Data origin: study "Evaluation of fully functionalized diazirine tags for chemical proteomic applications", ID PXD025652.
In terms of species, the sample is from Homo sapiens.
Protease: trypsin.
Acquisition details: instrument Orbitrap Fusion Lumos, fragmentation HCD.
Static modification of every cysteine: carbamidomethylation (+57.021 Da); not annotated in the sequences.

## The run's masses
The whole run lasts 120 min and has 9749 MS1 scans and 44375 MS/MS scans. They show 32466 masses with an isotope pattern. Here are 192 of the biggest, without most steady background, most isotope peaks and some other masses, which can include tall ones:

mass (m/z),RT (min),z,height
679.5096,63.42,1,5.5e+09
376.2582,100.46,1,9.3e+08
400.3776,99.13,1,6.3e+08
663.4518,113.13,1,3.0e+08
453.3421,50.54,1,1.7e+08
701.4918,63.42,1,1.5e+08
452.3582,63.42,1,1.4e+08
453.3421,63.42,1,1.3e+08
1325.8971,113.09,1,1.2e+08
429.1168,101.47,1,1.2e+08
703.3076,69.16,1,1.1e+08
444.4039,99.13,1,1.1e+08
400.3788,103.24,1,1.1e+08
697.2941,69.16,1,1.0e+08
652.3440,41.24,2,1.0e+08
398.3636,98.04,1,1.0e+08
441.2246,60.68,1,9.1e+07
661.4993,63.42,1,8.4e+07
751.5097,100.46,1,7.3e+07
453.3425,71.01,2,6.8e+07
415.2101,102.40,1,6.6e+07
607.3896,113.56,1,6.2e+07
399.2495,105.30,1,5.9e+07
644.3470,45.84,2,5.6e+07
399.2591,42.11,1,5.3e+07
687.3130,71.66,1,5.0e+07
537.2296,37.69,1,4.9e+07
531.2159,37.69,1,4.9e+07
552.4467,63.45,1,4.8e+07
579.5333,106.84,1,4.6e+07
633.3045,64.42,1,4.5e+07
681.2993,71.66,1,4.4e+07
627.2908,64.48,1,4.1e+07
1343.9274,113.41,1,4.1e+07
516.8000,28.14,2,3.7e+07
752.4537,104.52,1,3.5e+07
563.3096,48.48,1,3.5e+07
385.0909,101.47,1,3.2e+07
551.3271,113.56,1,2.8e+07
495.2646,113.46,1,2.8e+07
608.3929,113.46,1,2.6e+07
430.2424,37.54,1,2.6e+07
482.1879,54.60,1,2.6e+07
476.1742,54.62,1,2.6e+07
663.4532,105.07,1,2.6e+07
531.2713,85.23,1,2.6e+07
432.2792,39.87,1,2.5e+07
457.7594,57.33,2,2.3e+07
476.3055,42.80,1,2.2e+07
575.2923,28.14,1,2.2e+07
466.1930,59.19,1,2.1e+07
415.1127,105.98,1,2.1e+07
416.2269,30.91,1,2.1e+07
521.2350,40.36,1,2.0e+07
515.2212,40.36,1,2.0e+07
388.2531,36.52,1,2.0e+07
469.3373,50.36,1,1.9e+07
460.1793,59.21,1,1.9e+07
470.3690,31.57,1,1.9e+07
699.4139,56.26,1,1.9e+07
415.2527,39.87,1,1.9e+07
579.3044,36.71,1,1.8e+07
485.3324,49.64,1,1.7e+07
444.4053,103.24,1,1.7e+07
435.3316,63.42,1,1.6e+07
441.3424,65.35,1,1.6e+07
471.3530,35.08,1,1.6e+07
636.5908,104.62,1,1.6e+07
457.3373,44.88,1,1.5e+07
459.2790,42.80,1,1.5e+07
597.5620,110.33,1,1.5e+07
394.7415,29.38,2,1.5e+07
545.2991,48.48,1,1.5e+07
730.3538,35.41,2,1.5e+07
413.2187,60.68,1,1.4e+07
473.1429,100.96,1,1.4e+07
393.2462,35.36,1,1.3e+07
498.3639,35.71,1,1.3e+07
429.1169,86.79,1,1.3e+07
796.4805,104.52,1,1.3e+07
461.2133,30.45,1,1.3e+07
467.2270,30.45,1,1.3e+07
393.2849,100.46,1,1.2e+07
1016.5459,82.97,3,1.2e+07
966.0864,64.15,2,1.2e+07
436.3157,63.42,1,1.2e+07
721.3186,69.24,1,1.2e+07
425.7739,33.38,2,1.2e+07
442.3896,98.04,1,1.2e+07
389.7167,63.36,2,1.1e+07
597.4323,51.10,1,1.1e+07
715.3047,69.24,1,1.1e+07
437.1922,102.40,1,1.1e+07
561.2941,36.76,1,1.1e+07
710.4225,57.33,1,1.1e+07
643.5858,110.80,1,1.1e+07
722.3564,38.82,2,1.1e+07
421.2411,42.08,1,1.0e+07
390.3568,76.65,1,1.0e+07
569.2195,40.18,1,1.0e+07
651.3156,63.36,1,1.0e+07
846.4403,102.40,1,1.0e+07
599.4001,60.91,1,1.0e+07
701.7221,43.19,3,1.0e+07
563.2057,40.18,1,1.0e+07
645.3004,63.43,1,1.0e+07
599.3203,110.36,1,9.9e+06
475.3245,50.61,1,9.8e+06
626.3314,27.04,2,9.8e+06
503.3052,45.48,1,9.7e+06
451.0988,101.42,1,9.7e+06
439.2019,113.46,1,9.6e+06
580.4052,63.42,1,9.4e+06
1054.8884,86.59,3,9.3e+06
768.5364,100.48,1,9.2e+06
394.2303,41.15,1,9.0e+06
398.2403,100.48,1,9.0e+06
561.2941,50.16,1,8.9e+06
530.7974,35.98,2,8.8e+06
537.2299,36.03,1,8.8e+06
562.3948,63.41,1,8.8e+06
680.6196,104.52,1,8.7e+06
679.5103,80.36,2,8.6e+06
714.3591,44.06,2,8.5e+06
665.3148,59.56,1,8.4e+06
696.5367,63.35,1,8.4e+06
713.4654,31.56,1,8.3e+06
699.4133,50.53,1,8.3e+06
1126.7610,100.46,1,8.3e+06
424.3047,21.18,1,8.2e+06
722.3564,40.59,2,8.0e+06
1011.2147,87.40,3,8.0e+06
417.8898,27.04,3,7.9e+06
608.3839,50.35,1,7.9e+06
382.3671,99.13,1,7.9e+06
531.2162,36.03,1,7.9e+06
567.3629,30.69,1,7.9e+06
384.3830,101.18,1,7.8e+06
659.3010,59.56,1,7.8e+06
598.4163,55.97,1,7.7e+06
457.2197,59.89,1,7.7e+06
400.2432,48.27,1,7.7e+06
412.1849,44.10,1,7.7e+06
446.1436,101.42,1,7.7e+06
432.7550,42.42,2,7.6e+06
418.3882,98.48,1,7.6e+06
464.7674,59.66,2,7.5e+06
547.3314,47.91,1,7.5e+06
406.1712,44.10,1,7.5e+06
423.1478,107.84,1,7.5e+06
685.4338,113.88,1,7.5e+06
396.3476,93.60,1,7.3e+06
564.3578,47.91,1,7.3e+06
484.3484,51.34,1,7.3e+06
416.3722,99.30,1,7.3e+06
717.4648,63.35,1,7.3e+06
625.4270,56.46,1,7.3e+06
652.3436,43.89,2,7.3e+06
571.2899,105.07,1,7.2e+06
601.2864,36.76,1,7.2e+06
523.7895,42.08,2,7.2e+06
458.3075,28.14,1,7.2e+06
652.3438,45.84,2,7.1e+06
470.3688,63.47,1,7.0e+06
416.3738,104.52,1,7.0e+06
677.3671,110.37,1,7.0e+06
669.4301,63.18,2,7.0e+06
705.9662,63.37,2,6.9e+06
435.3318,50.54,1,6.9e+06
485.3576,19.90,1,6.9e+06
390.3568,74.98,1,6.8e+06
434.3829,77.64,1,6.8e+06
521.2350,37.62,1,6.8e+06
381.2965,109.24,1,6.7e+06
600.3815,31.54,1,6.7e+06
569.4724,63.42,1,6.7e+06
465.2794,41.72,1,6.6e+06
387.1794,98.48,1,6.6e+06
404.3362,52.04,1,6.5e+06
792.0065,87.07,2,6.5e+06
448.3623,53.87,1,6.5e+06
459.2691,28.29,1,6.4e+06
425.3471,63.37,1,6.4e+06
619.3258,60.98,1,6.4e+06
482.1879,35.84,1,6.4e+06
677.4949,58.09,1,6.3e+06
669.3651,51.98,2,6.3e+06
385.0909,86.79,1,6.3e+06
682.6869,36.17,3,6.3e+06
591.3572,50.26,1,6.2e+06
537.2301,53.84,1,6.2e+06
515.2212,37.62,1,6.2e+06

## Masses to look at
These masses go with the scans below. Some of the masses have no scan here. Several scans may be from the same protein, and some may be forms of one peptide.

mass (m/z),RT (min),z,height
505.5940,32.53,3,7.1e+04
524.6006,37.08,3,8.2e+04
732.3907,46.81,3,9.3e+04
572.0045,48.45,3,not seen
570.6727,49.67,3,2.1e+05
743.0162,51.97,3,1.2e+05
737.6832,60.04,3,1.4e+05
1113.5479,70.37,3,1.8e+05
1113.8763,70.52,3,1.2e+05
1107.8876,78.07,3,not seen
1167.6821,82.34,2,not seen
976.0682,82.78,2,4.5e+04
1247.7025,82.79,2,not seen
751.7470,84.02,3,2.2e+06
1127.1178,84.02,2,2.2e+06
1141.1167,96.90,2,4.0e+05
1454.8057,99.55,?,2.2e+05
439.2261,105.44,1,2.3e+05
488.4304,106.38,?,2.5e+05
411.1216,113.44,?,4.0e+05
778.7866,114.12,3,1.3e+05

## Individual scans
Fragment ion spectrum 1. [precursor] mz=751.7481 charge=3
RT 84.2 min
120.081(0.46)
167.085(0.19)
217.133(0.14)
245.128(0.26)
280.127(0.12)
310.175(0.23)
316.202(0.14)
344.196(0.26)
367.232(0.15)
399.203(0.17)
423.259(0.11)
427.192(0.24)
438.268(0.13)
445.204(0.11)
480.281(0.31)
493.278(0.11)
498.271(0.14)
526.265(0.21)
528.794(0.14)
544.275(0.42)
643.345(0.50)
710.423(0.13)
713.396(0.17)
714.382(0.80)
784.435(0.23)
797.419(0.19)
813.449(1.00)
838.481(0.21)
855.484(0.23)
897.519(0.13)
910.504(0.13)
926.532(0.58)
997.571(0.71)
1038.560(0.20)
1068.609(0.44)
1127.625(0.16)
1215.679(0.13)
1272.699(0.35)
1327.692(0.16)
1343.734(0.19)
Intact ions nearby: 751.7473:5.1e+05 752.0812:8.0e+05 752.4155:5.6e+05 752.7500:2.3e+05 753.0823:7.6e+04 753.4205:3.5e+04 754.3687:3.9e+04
Sequences that fit:
- EAPFVPVGIAGFAAIVAYGLYK: high
Marked peaks: 813.449 y7, 714.382 y6, 997.571 y9, 926.532 y8, 643.345 y5, 120.081 imm F, 1068.609 y10, 544.275 b5, 1272.699 y12, 480.281 y4, 344.196 int(PFV), 245.128 int(PF), 427.192 b4-H2O, 855.484 y17(2+), 310.175 y2, 526.265 b5-H2O, 1038.560 b11, 1343.734 y13, 797.419 b8, 1327.692 b14, 367.232 int(PVGI), 217.133 int(PF-CO), 1215.679 y11, 910.504 b9, 438.268 int(PVGIA), 280.127 b3-H2O, 445.204 b4, 423.259 y3

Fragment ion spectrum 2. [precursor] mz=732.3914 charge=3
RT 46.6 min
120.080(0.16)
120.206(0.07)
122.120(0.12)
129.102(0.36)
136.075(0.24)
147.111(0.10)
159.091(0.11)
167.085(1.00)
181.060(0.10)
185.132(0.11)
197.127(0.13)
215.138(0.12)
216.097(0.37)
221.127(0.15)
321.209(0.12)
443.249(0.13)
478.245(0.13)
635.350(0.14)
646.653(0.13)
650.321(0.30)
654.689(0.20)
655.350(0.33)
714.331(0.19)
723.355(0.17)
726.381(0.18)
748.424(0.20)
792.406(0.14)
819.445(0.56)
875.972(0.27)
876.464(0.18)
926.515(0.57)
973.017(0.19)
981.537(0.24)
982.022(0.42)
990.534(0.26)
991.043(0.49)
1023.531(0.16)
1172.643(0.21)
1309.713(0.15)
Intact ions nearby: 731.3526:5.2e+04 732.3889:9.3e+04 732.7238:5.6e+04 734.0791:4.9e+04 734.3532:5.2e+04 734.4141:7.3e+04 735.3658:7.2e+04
Sequences that fit:
- SQQTISQLHSTVHLIEFAR: high
Marked peaks: 926.515 y16(2+), 819.445 y14(2+), 991.043 y17(2+)+i, 982.022 y17-NH3(2+), 216.097 b2, 655.350 y11(2+), 875.972 y15(2+), 990.534 y17(2+), 981.537 y17-H2O(2+), 1172.643 y10, 748.424 y6, 726.381 prec-H2O(3+), 120.080 imm F, 1023.531 b9, 1309.713 y11, 635.350 y5, 197.127 int(TI-H2O), 443.249 y7(2+), 215.138 int(TI)

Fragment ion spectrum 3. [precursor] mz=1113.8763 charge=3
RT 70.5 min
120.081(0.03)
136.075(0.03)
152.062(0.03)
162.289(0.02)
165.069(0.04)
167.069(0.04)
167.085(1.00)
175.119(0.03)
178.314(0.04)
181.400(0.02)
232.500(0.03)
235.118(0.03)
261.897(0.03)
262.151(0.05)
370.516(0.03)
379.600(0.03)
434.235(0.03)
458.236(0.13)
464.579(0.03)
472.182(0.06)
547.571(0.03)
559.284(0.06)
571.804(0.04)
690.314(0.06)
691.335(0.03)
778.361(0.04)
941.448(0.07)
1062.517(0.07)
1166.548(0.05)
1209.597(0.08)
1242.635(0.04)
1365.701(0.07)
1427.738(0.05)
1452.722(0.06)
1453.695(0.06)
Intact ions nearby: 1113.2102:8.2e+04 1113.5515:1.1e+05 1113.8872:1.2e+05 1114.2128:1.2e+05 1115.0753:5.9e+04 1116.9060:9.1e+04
Sequences that fit:
- HPEDVLSYPQLFAAGM[Oxidation]LSGVFTTGIMTPGER at M+2: fairly high
Marked peaks: 458.236 y4, 1209.597 y11, 941.448 b8, 1365.701 y13, 1062.517 y10, 559.284 y5, 1452.722 y14, 690.314 y6, 1166.548 b10, 778.361 b7, 120.081 imm F, 691.335 b6, 235.118 b2, 175.119 y1, 136.075 imm Y

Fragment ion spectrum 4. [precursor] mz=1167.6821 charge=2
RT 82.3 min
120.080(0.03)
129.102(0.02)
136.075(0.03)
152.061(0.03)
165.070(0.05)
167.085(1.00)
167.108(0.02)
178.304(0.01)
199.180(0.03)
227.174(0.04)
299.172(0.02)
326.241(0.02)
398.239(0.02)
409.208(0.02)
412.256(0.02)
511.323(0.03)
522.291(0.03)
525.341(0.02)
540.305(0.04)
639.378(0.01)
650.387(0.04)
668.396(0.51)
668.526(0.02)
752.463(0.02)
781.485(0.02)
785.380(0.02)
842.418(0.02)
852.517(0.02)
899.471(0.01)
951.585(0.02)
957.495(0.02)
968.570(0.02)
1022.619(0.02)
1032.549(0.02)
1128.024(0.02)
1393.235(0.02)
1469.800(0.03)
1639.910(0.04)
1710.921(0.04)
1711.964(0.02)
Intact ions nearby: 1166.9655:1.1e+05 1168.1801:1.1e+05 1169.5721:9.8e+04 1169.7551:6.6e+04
Sequences that fit:
- ILVAGGIAGIFNWAVAIPPDVLK: high
Marked peaks: 668.396 y6, 650.387 y6-H2O, 227.174 b2, 1639.910 y15, 522.291 int(PPDVL), 1469.800 y13, 120.080 imm F, 511.323 b6, 199.180 a2, 781.485 y7, 852.517 y8, 409.208 int(PPDV), 129.102 y1-H2O, 752.463 b9, 299.172 int(AGGI), 1022.619 y10, 951.585 y9, 326.241 b3

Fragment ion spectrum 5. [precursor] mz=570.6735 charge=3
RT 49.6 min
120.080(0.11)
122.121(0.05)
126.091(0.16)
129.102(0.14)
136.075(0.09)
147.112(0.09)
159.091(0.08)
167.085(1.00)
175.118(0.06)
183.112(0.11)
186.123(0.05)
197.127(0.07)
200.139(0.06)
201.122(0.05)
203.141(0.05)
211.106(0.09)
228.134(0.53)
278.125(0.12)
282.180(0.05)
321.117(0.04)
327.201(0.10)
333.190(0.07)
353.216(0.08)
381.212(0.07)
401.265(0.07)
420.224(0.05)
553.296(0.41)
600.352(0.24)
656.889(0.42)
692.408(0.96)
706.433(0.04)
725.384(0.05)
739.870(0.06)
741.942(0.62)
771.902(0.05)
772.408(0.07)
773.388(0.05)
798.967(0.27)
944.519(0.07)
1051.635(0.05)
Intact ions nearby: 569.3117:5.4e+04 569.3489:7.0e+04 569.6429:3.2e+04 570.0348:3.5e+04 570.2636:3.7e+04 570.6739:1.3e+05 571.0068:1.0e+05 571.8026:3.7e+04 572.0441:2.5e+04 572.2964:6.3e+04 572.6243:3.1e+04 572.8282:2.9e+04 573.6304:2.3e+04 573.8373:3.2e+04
Sequences that fit:
- LNVAIVRPSIVGASWK: high
Marked peaks: 692.408 y13(2+), 741.942 y14(2+), 228.134 b2, 656.889 y12(2+), 798.967 y15(2+), 600.352 y11(2+), 129.102 y1-H2O, 183.112 int(SI-H2O), 327.201 b3, 147.112 y1, 211.106 b2-NH3, 159.091 imm W, 944.519 y9, 333.190 y2, 381.212 b4-NH3, 200.139 a2, 201.122 int(SI), 420.224 y3

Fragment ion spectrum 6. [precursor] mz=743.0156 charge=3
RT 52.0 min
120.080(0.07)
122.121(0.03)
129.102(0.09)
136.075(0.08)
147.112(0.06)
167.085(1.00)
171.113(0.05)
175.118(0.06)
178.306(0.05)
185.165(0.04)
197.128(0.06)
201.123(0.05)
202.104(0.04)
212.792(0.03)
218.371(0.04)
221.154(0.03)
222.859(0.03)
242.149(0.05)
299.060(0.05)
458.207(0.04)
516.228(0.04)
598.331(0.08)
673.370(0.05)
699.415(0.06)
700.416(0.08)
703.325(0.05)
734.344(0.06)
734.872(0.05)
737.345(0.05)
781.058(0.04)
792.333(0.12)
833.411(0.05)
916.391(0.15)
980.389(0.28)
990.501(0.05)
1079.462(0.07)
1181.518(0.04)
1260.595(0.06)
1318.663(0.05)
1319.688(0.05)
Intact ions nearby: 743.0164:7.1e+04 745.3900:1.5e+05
Sequences that fit:
- VAAQGFVVGAM[Oxidation]TVGMGYSM[Oxidation]YR: fairly high
Marked peaks: 980.389 y8, 916.391 y8-CH4SO, 792.333 y6, 136.075 imm Y, 120.080 imm F, 1079.462 y9, 175.118 y1, 242.149 b3, 737.345 prec-NH3(3+), 171.113 b2, 673.370 b7

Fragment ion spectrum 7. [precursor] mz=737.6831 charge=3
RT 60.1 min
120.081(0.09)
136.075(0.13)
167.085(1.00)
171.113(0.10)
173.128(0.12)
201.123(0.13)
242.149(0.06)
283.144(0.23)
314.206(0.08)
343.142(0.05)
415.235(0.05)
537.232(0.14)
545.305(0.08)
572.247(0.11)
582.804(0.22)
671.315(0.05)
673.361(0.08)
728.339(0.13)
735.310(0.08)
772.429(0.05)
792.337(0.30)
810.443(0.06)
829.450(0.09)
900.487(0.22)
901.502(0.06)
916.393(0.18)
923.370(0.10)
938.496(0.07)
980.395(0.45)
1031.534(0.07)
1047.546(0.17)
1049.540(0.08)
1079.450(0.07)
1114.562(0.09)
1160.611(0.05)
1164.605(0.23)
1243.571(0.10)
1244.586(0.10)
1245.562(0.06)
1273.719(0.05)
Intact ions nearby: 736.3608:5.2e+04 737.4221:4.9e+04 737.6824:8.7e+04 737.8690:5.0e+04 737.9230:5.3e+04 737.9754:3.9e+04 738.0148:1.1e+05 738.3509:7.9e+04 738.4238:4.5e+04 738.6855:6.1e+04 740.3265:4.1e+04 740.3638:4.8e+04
Relative to scan 6, this peptide measures about 16.00 Da lighter. Shared peaks include scan 6's b2, b3, b7, y6, y8 and y9.
Sequences that fit:
- VAAQGFVVGAMTVGMGYSM[Oxidation]YR: high
Marked peaks: 980.395 y8, 792.337 y6, 900.487 b10, 916.393 y8-CH4SO, 136.075 imm Y, 572.247 y4, 171.113 b2, 923.370 y7, 1114.562 b12-H2O, 829.450 b9, 120.081 imm F, 735.310 y5, 673.361 b7, 1031.534 b11, 1079.450 y9, 242.149 b3, 772.429 b8, 671.315 y5-CH4SO
Another precursor seems to contribute: TVLIM[Oxidation]ELINNVAK [z=2] - 201.123 b2, 314.206 b3, 545.305 y5, 1047.546 y9, 1273.719 y11

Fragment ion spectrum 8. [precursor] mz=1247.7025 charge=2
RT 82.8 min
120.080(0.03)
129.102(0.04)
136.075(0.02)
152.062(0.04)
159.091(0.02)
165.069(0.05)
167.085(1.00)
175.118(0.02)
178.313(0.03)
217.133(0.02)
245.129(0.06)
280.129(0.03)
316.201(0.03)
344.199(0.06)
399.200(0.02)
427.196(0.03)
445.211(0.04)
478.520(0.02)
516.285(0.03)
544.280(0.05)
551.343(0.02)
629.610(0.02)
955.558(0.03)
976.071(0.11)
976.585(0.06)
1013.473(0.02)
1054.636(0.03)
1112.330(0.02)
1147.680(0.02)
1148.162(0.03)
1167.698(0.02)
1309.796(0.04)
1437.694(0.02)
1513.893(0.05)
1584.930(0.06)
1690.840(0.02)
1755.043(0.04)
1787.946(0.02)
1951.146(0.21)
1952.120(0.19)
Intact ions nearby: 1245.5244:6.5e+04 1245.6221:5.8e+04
Against scan 1, the neutral mass is about 241.17 Da heavier. The peaks in common include scan 1's b4 and b5. Shifted by that mass: that scan's y6 to 955.558 (y8 here), y7 to 1054.636 (y9 here), y8 to 1167.698 (y10 here), y10 to 1309.796 (y12 here), y12 to 1513.893 (y14 here).
Sequences that fit:
- EAPFVPVGIAGFAAIVAYGLYKLK: fairly high
Marked peaks: 1951.146 y19, 976.071 y19(2+), 1584.930 y15, 344.199 int(PFV), 544.280 b5, 1513.893 y14, 1755.043 y17, 445.211 b4, 1309.796 y12, 129.102 y1-H2O, 955.558 y8, 516.285 a5, 280.129 b3-H2O, 120.080 imm F, 1054.636 y9, 427.196 b4-H2O, 1167.698 y10, 1147.680 y22(2+), 136.075 imm Y

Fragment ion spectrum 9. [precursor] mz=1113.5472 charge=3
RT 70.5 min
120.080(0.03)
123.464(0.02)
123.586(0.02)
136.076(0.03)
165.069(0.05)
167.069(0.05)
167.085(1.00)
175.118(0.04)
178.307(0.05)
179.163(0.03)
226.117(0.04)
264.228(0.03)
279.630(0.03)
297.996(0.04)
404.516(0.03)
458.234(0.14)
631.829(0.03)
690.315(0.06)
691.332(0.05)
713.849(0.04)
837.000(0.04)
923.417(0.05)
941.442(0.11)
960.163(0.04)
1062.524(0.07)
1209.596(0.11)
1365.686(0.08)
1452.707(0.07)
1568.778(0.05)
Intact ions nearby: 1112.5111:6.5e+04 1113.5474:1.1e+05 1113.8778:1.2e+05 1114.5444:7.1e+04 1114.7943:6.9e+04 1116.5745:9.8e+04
Sequences that fit:
- HPEDVLSYPQLFAAGM[Oxidation]LSGVFTTGIMTPGER at M+1: fairly high
Marked peaks: 458.234 y4, 1209.596 y11, 941.442 b8, 1365.686 y13, 1062.524 y10, 1452.707 y14, 690.315 y6, 923.417 b8-H2O, 1568.778 b14, 691.332 b6, 713.849 b12(2+), 175.118 y1, 136.076 imm Y, 120.080 imm F

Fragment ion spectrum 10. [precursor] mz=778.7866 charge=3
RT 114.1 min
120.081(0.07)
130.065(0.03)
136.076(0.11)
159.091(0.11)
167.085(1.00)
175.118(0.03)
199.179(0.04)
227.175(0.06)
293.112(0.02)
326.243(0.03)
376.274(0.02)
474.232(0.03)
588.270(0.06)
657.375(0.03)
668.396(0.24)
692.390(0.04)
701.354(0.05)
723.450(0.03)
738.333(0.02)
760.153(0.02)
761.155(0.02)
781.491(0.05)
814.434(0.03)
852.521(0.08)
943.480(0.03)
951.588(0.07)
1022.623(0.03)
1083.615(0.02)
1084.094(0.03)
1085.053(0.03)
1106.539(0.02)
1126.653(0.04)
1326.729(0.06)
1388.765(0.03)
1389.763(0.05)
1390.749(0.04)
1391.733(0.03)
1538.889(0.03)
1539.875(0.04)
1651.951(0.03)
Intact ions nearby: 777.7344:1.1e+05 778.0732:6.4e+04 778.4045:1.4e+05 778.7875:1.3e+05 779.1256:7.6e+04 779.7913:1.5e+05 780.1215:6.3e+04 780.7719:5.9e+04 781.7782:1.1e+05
Same neutral mass as scan 4, in a different charge state, but 32 min later. The peaks in common include scan 4's b2, b3, y6, y7, y8, y9 and y10.
Sequences that fit:
- ILVAGGIAGIFNWAVAIPPDVLK: fairly high
Marked peaks: 668.396 y6, 159.091 imm W, 852.521 y8, 120.081 imm F, 951.588 y9, 227.175 b2, 781.491 y7, 1126.653 b12, 199.179 a2, 1022.623 y10, 326.243 b3

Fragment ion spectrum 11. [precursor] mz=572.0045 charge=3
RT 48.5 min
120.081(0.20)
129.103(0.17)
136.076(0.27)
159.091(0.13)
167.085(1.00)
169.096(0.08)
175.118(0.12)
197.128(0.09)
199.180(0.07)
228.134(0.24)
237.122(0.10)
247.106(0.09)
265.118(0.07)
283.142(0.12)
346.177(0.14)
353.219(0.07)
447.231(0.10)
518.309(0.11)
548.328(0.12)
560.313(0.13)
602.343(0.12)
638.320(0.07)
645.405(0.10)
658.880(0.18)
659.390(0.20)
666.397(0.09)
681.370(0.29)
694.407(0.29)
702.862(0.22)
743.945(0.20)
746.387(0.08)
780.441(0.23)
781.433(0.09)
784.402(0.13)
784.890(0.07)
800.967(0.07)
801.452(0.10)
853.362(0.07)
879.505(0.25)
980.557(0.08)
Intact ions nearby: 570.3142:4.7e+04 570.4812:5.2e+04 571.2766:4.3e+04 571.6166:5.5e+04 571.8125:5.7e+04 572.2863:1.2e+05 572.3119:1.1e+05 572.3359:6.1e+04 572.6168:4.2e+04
Sequences that fit:
- LNVAIVRPSIVGASW[Trp->Kynurenin]K: very low
Marked peaks: 694.407 y13(2+), 228.134 b2, 743.945 y14(2+), 658.880 y12(2+), 129.103 y1-H2O, 159.091 imm W, 602.343 y11(2+), 169.096 y2(2+), 800.967 y15(2+)

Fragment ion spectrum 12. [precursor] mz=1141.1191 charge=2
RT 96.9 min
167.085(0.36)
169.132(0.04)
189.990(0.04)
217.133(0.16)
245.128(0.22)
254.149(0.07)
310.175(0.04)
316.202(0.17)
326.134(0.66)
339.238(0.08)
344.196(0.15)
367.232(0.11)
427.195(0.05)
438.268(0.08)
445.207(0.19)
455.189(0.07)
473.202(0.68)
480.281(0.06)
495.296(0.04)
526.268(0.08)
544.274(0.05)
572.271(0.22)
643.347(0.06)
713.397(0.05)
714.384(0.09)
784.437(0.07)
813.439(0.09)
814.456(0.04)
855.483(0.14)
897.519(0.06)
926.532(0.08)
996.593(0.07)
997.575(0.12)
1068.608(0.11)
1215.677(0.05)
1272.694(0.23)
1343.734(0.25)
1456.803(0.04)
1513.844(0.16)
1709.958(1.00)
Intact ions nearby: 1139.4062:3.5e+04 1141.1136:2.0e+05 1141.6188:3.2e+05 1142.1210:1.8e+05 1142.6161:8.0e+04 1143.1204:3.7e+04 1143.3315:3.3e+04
Relative to scan 1, the neutral mass is about 28.00 Da heavier. Recurring here: that scan's y6, y8, y9, y10, y11, y12, y13 and y17(2+). Shifted by that mass: scan 1's b4 to 473.202, b5 to 572.271.
Sequences that fit:
- [Formyl]-EAPFVPVGIAGFAAIVAYGLYK: fairly high
Marked peaks: 1709.958 y17, 473.202 b4, 326.134 b3, 1343.734 y13, 1272.694 y12, 245.128 int(PF), 572.271 b5, 445.207 a4, 217.133 int(PF-CO), 1513.844 y15, 344.196 int(PFV), 855.483 y17(2+), 997.575 y9, 1068.608 y10, 367.232 int(PVGI), 714.384 y6, 926.532 y8, 438.268 int(PVGIA), 254.149 int(PVG), 455.189 b4-H2O, 643.347 y5, 480.281 y4, 544.274 a5, 1215.677 y11, 310.175 y2, 1456.803 y14

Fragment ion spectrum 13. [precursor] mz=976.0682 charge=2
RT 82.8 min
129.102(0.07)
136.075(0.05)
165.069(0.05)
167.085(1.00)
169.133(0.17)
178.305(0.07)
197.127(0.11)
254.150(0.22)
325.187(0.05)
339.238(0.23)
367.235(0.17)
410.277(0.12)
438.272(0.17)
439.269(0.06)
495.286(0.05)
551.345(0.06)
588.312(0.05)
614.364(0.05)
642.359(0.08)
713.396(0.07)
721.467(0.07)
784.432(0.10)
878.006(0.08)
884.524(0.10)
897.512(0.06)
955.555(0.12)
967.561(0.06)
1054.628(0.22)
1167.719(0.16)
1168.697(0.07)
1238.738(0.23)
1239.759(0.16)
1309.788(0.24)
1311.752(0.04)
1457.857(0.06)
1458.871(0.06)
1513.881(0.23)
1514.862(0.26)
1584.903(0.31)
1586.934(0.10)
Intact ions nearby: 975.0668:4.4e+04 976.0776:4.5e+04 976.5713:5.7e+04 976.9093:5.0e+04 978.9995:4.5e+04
Relative to scan 8, the neutral mass is about 543.27 Da lighter. Shared peaks include that scan's y8, y9, y10, y12, y14 and y15.
Sequences that fit:
- PVGIAGFAAIVAYGLYKLK: high
Marked peaks: 1584.903 y15, 1309.788 y12, 1238.738 y11, 1513.881 y14, 339.238 a4, 254.150 b3, 1054.628 y9, 367.235 b4, 169.133 a2, 438.272 b5, 1167.719 y10, 410.277 a5, 955.555 y8, 197.127 b2, 884.524 y7, 784.432 b9, 642.359 b7, 878.006 y17(2+), 713.396 b8, 129.102 y1-H2O, 721.467 y6, 967.561 prec-NH3(2+), 551.345 y4, 897.512 b10, 614.364 a7, 136.075 imm Y, 495.286 b6

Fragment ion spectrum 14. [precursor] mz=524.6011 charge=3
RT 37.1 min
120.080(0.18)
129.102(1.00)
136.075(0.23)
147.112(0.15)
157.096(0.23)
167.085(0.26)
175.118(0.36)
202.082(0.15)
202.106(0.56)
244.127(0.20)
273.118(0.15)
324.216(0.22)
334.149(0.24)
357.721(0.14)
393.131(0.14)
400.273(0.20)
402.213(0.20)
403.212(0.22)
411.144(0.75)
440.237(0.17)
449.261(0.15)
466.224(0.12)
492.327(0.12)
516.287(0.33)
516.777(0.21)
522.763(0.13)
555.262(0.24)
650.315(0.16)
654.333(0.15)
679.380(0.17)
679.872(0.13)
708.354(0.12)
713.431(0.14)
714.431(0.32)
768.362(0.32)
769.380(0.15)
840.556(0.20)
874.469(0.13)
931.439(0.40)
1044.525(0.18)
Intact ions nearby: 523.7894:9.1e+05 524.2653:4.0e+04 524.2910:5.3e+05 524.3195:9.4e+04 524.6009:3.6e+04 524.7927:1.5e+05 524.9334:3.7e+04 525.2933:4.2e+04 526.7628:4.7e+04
Sequences that fit:
- GVVNSALYNVDAGHR: high
Marked peaks: 129.102 a2, 931.439 y8, 175.118 y1, 768.362 y7, 555.262 y5, 157.096 b2, 136.075 imm Y, 1044.525 y9, 440.237 y4, 650.315 y12-NH3(2+), 273.118 int(NSA), 654.333 y6, 522.763 y9(2+), 708.354 y13(2+), 466.224 y8(2+)

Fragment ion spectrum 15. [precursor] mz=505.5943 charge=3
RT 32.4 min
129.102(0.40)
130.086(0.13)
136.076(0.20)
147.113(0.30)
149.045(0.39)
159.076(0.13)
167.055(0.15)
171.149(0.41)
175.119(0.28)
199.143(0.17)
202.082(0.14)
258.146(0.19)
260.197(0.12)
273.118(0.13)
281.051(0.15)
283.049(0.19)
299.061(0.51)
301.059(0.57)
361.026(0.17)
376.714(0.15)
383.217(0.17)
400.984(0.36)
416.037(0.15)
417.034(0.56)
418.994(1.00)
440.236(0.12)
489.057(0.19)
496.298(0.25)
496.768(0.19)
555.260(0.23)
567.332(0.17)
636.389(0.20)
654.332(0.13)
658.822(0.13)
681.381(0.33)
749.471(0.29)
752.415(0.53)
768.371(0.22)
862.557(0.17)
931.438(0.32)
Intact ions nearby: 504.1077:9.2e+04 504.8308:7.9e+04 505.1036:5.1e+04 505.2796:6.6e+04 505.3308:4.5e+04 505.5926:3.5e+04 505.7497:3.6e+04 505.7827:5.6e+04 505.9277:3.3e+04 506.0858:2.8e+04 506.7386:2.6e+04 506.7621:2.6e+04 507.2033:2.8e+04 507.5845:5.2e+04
Compared with scan 14, the neutral mass is about 57.02 Da lighter. Recurring here: scan 14's y1, y4, y5, y6, y7 and y8.
Sequences that fit:
- VVNSALYNVDAGHR: high
Marked peaks: 171.149 a2, 931.438 y8, 175.119 y1, 555.260 y5, 768.371 y7, 136.076 imm Y, 199.143 b2, 654.332 y6, 658.822 y12(2+), 273.118 int(NSA), 440.236 y4

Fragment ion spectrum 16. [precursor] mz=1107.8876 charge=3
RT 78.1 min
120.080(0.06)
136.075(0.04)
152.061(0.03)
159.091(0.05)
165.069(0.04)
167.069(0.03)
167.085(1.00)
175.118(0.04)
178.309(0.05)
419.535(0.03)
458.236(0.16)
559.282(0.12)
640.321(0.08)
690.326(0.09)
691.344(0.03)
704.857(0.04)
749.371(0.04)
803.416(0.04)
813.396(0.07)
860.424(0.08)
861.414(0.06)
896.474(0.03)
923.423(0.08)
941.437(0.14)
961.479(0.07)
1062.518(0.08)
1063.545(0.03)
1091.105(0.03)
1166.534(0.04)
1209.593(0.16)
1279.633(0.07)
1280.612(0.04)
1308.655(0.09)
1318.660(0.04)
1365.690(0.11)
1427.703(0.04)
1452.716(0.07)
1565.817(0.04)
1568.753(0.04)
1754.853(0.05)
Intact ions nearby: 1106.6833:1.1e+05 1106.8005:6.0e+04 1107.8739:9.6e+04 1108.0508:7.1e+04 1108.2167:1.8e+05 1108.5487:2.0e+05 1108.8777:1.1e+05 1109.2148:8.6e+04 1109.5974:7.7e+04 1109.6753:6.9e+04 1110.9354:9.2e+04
Sequences that fit:
- HPEDVLSYPQLFAAGMLSGVFTTGIMTPGER: fairly high
Marked peaks: 1209.593 y11, 458.236 y4, 941.437 b8, 559.282 y5, 1365.690 y13, 1308.655 y12, 690.326 y6, 860.424 y8, 640.321 b11(2+), 923.423 b8-H2O, 1062.518 y10, 1452.716 y14, 1279.633 b11, 813.396 b15(2+), 961.479 y9, 120.080 imm F, 136.075 imm Y, 1565.817 y15, 749.371 b13(2+), 175.118 y1, 1166.534 b10, 803.416 y7, 1568.753 b14, 704.857 b12-H2O(2+), 691.344 b6

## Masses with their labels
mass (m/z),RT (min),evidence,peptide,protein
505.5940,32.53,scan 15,VVNSALYNVDAGHR,PHB1
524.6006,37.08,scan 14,GVVNSALYNVDAGHR,PHB1
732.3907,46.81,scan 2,SQQTISQLHSTVHLIEFAR,PLIN2
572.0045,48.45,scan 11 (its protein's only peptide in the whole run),LNVAIVRPSIVGASW[Trp->Kynurenin]K (only a guess),"FAR1, if the peptide is right (rests on one peptide)"
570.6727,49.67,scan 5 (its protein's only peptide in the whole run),LNVAIVRPSIVGASWK,FAR1 (rests on one peptide)
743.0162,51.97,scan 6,VAAQGFVVGAM[Oxidation]TVGMGYSM[Oxidation]YR,HIGD1A
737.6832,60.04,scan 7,VAAQGFVVGAMTVGMGYSM[Oxidation]YR,HIGD1A
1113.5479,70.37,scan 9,HPEDVLSYPQLFAAGM[Oxidation]LSGVFTTGIMTPGER at M+1,SLC25A20
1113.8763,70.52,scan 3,HPEDVLSYPQLFAAGM[Oxidation]LSGVFTTGIMTPGER at M+2,SLC25A20
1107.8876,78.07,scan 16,HPEDVLSYPQLFAAGMLSGVFTTGIMTPGER,SLC25A20
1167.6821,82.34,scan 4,ILVAGGIAGIFNWAVAIPPDVLK,SLC25A20
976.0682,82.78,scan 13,PVGIAGFAAIVAYGLYKLK,HIGD1A
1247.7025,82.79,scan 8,EAPFVPVGIAGFAAIVAYGLYKLK,HIGD1A
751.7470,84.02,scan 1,EAPFVPVGIAGFAAIVAYGLYK,HIGD1A
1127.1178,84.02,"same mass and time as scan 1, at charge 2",EAPFVPVGIAGFAAIVAYGLYK,HIGD1A
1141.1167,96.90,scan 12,[Formyl]-EAPFVPVGIAGFAAIVAYGLYK,HIGD1A
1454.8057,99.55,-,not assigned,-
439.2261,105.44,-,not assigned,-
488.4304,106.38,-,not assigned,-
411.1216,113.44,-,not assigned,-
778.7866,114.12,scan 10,ILVAGGIAGIFNWAVAIPPDVLK,SLC25A20

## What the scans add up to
- Scans 1, 6, 7, 8, 12 and 13: 4 peptides of HIG1 domain family member 1A, mitochondrial (HIGD1A, Q9Y241). These scans cover residues 26-49 and 65-85 of its 93 residues.
- Scans 3, 4, 9, 10 and 16: 2 peptides of Mitochondrial carnitine/acylcarnitine carrier protein (SLC25A20, O43772). These scans cover residues 103-133 and 212-234 of its 301 residues.
- Scans 14 and 15: 2 peptides of Prohibitin 1 (PHB1, P35232). These scans cover residues 21-35 of its 272 residues.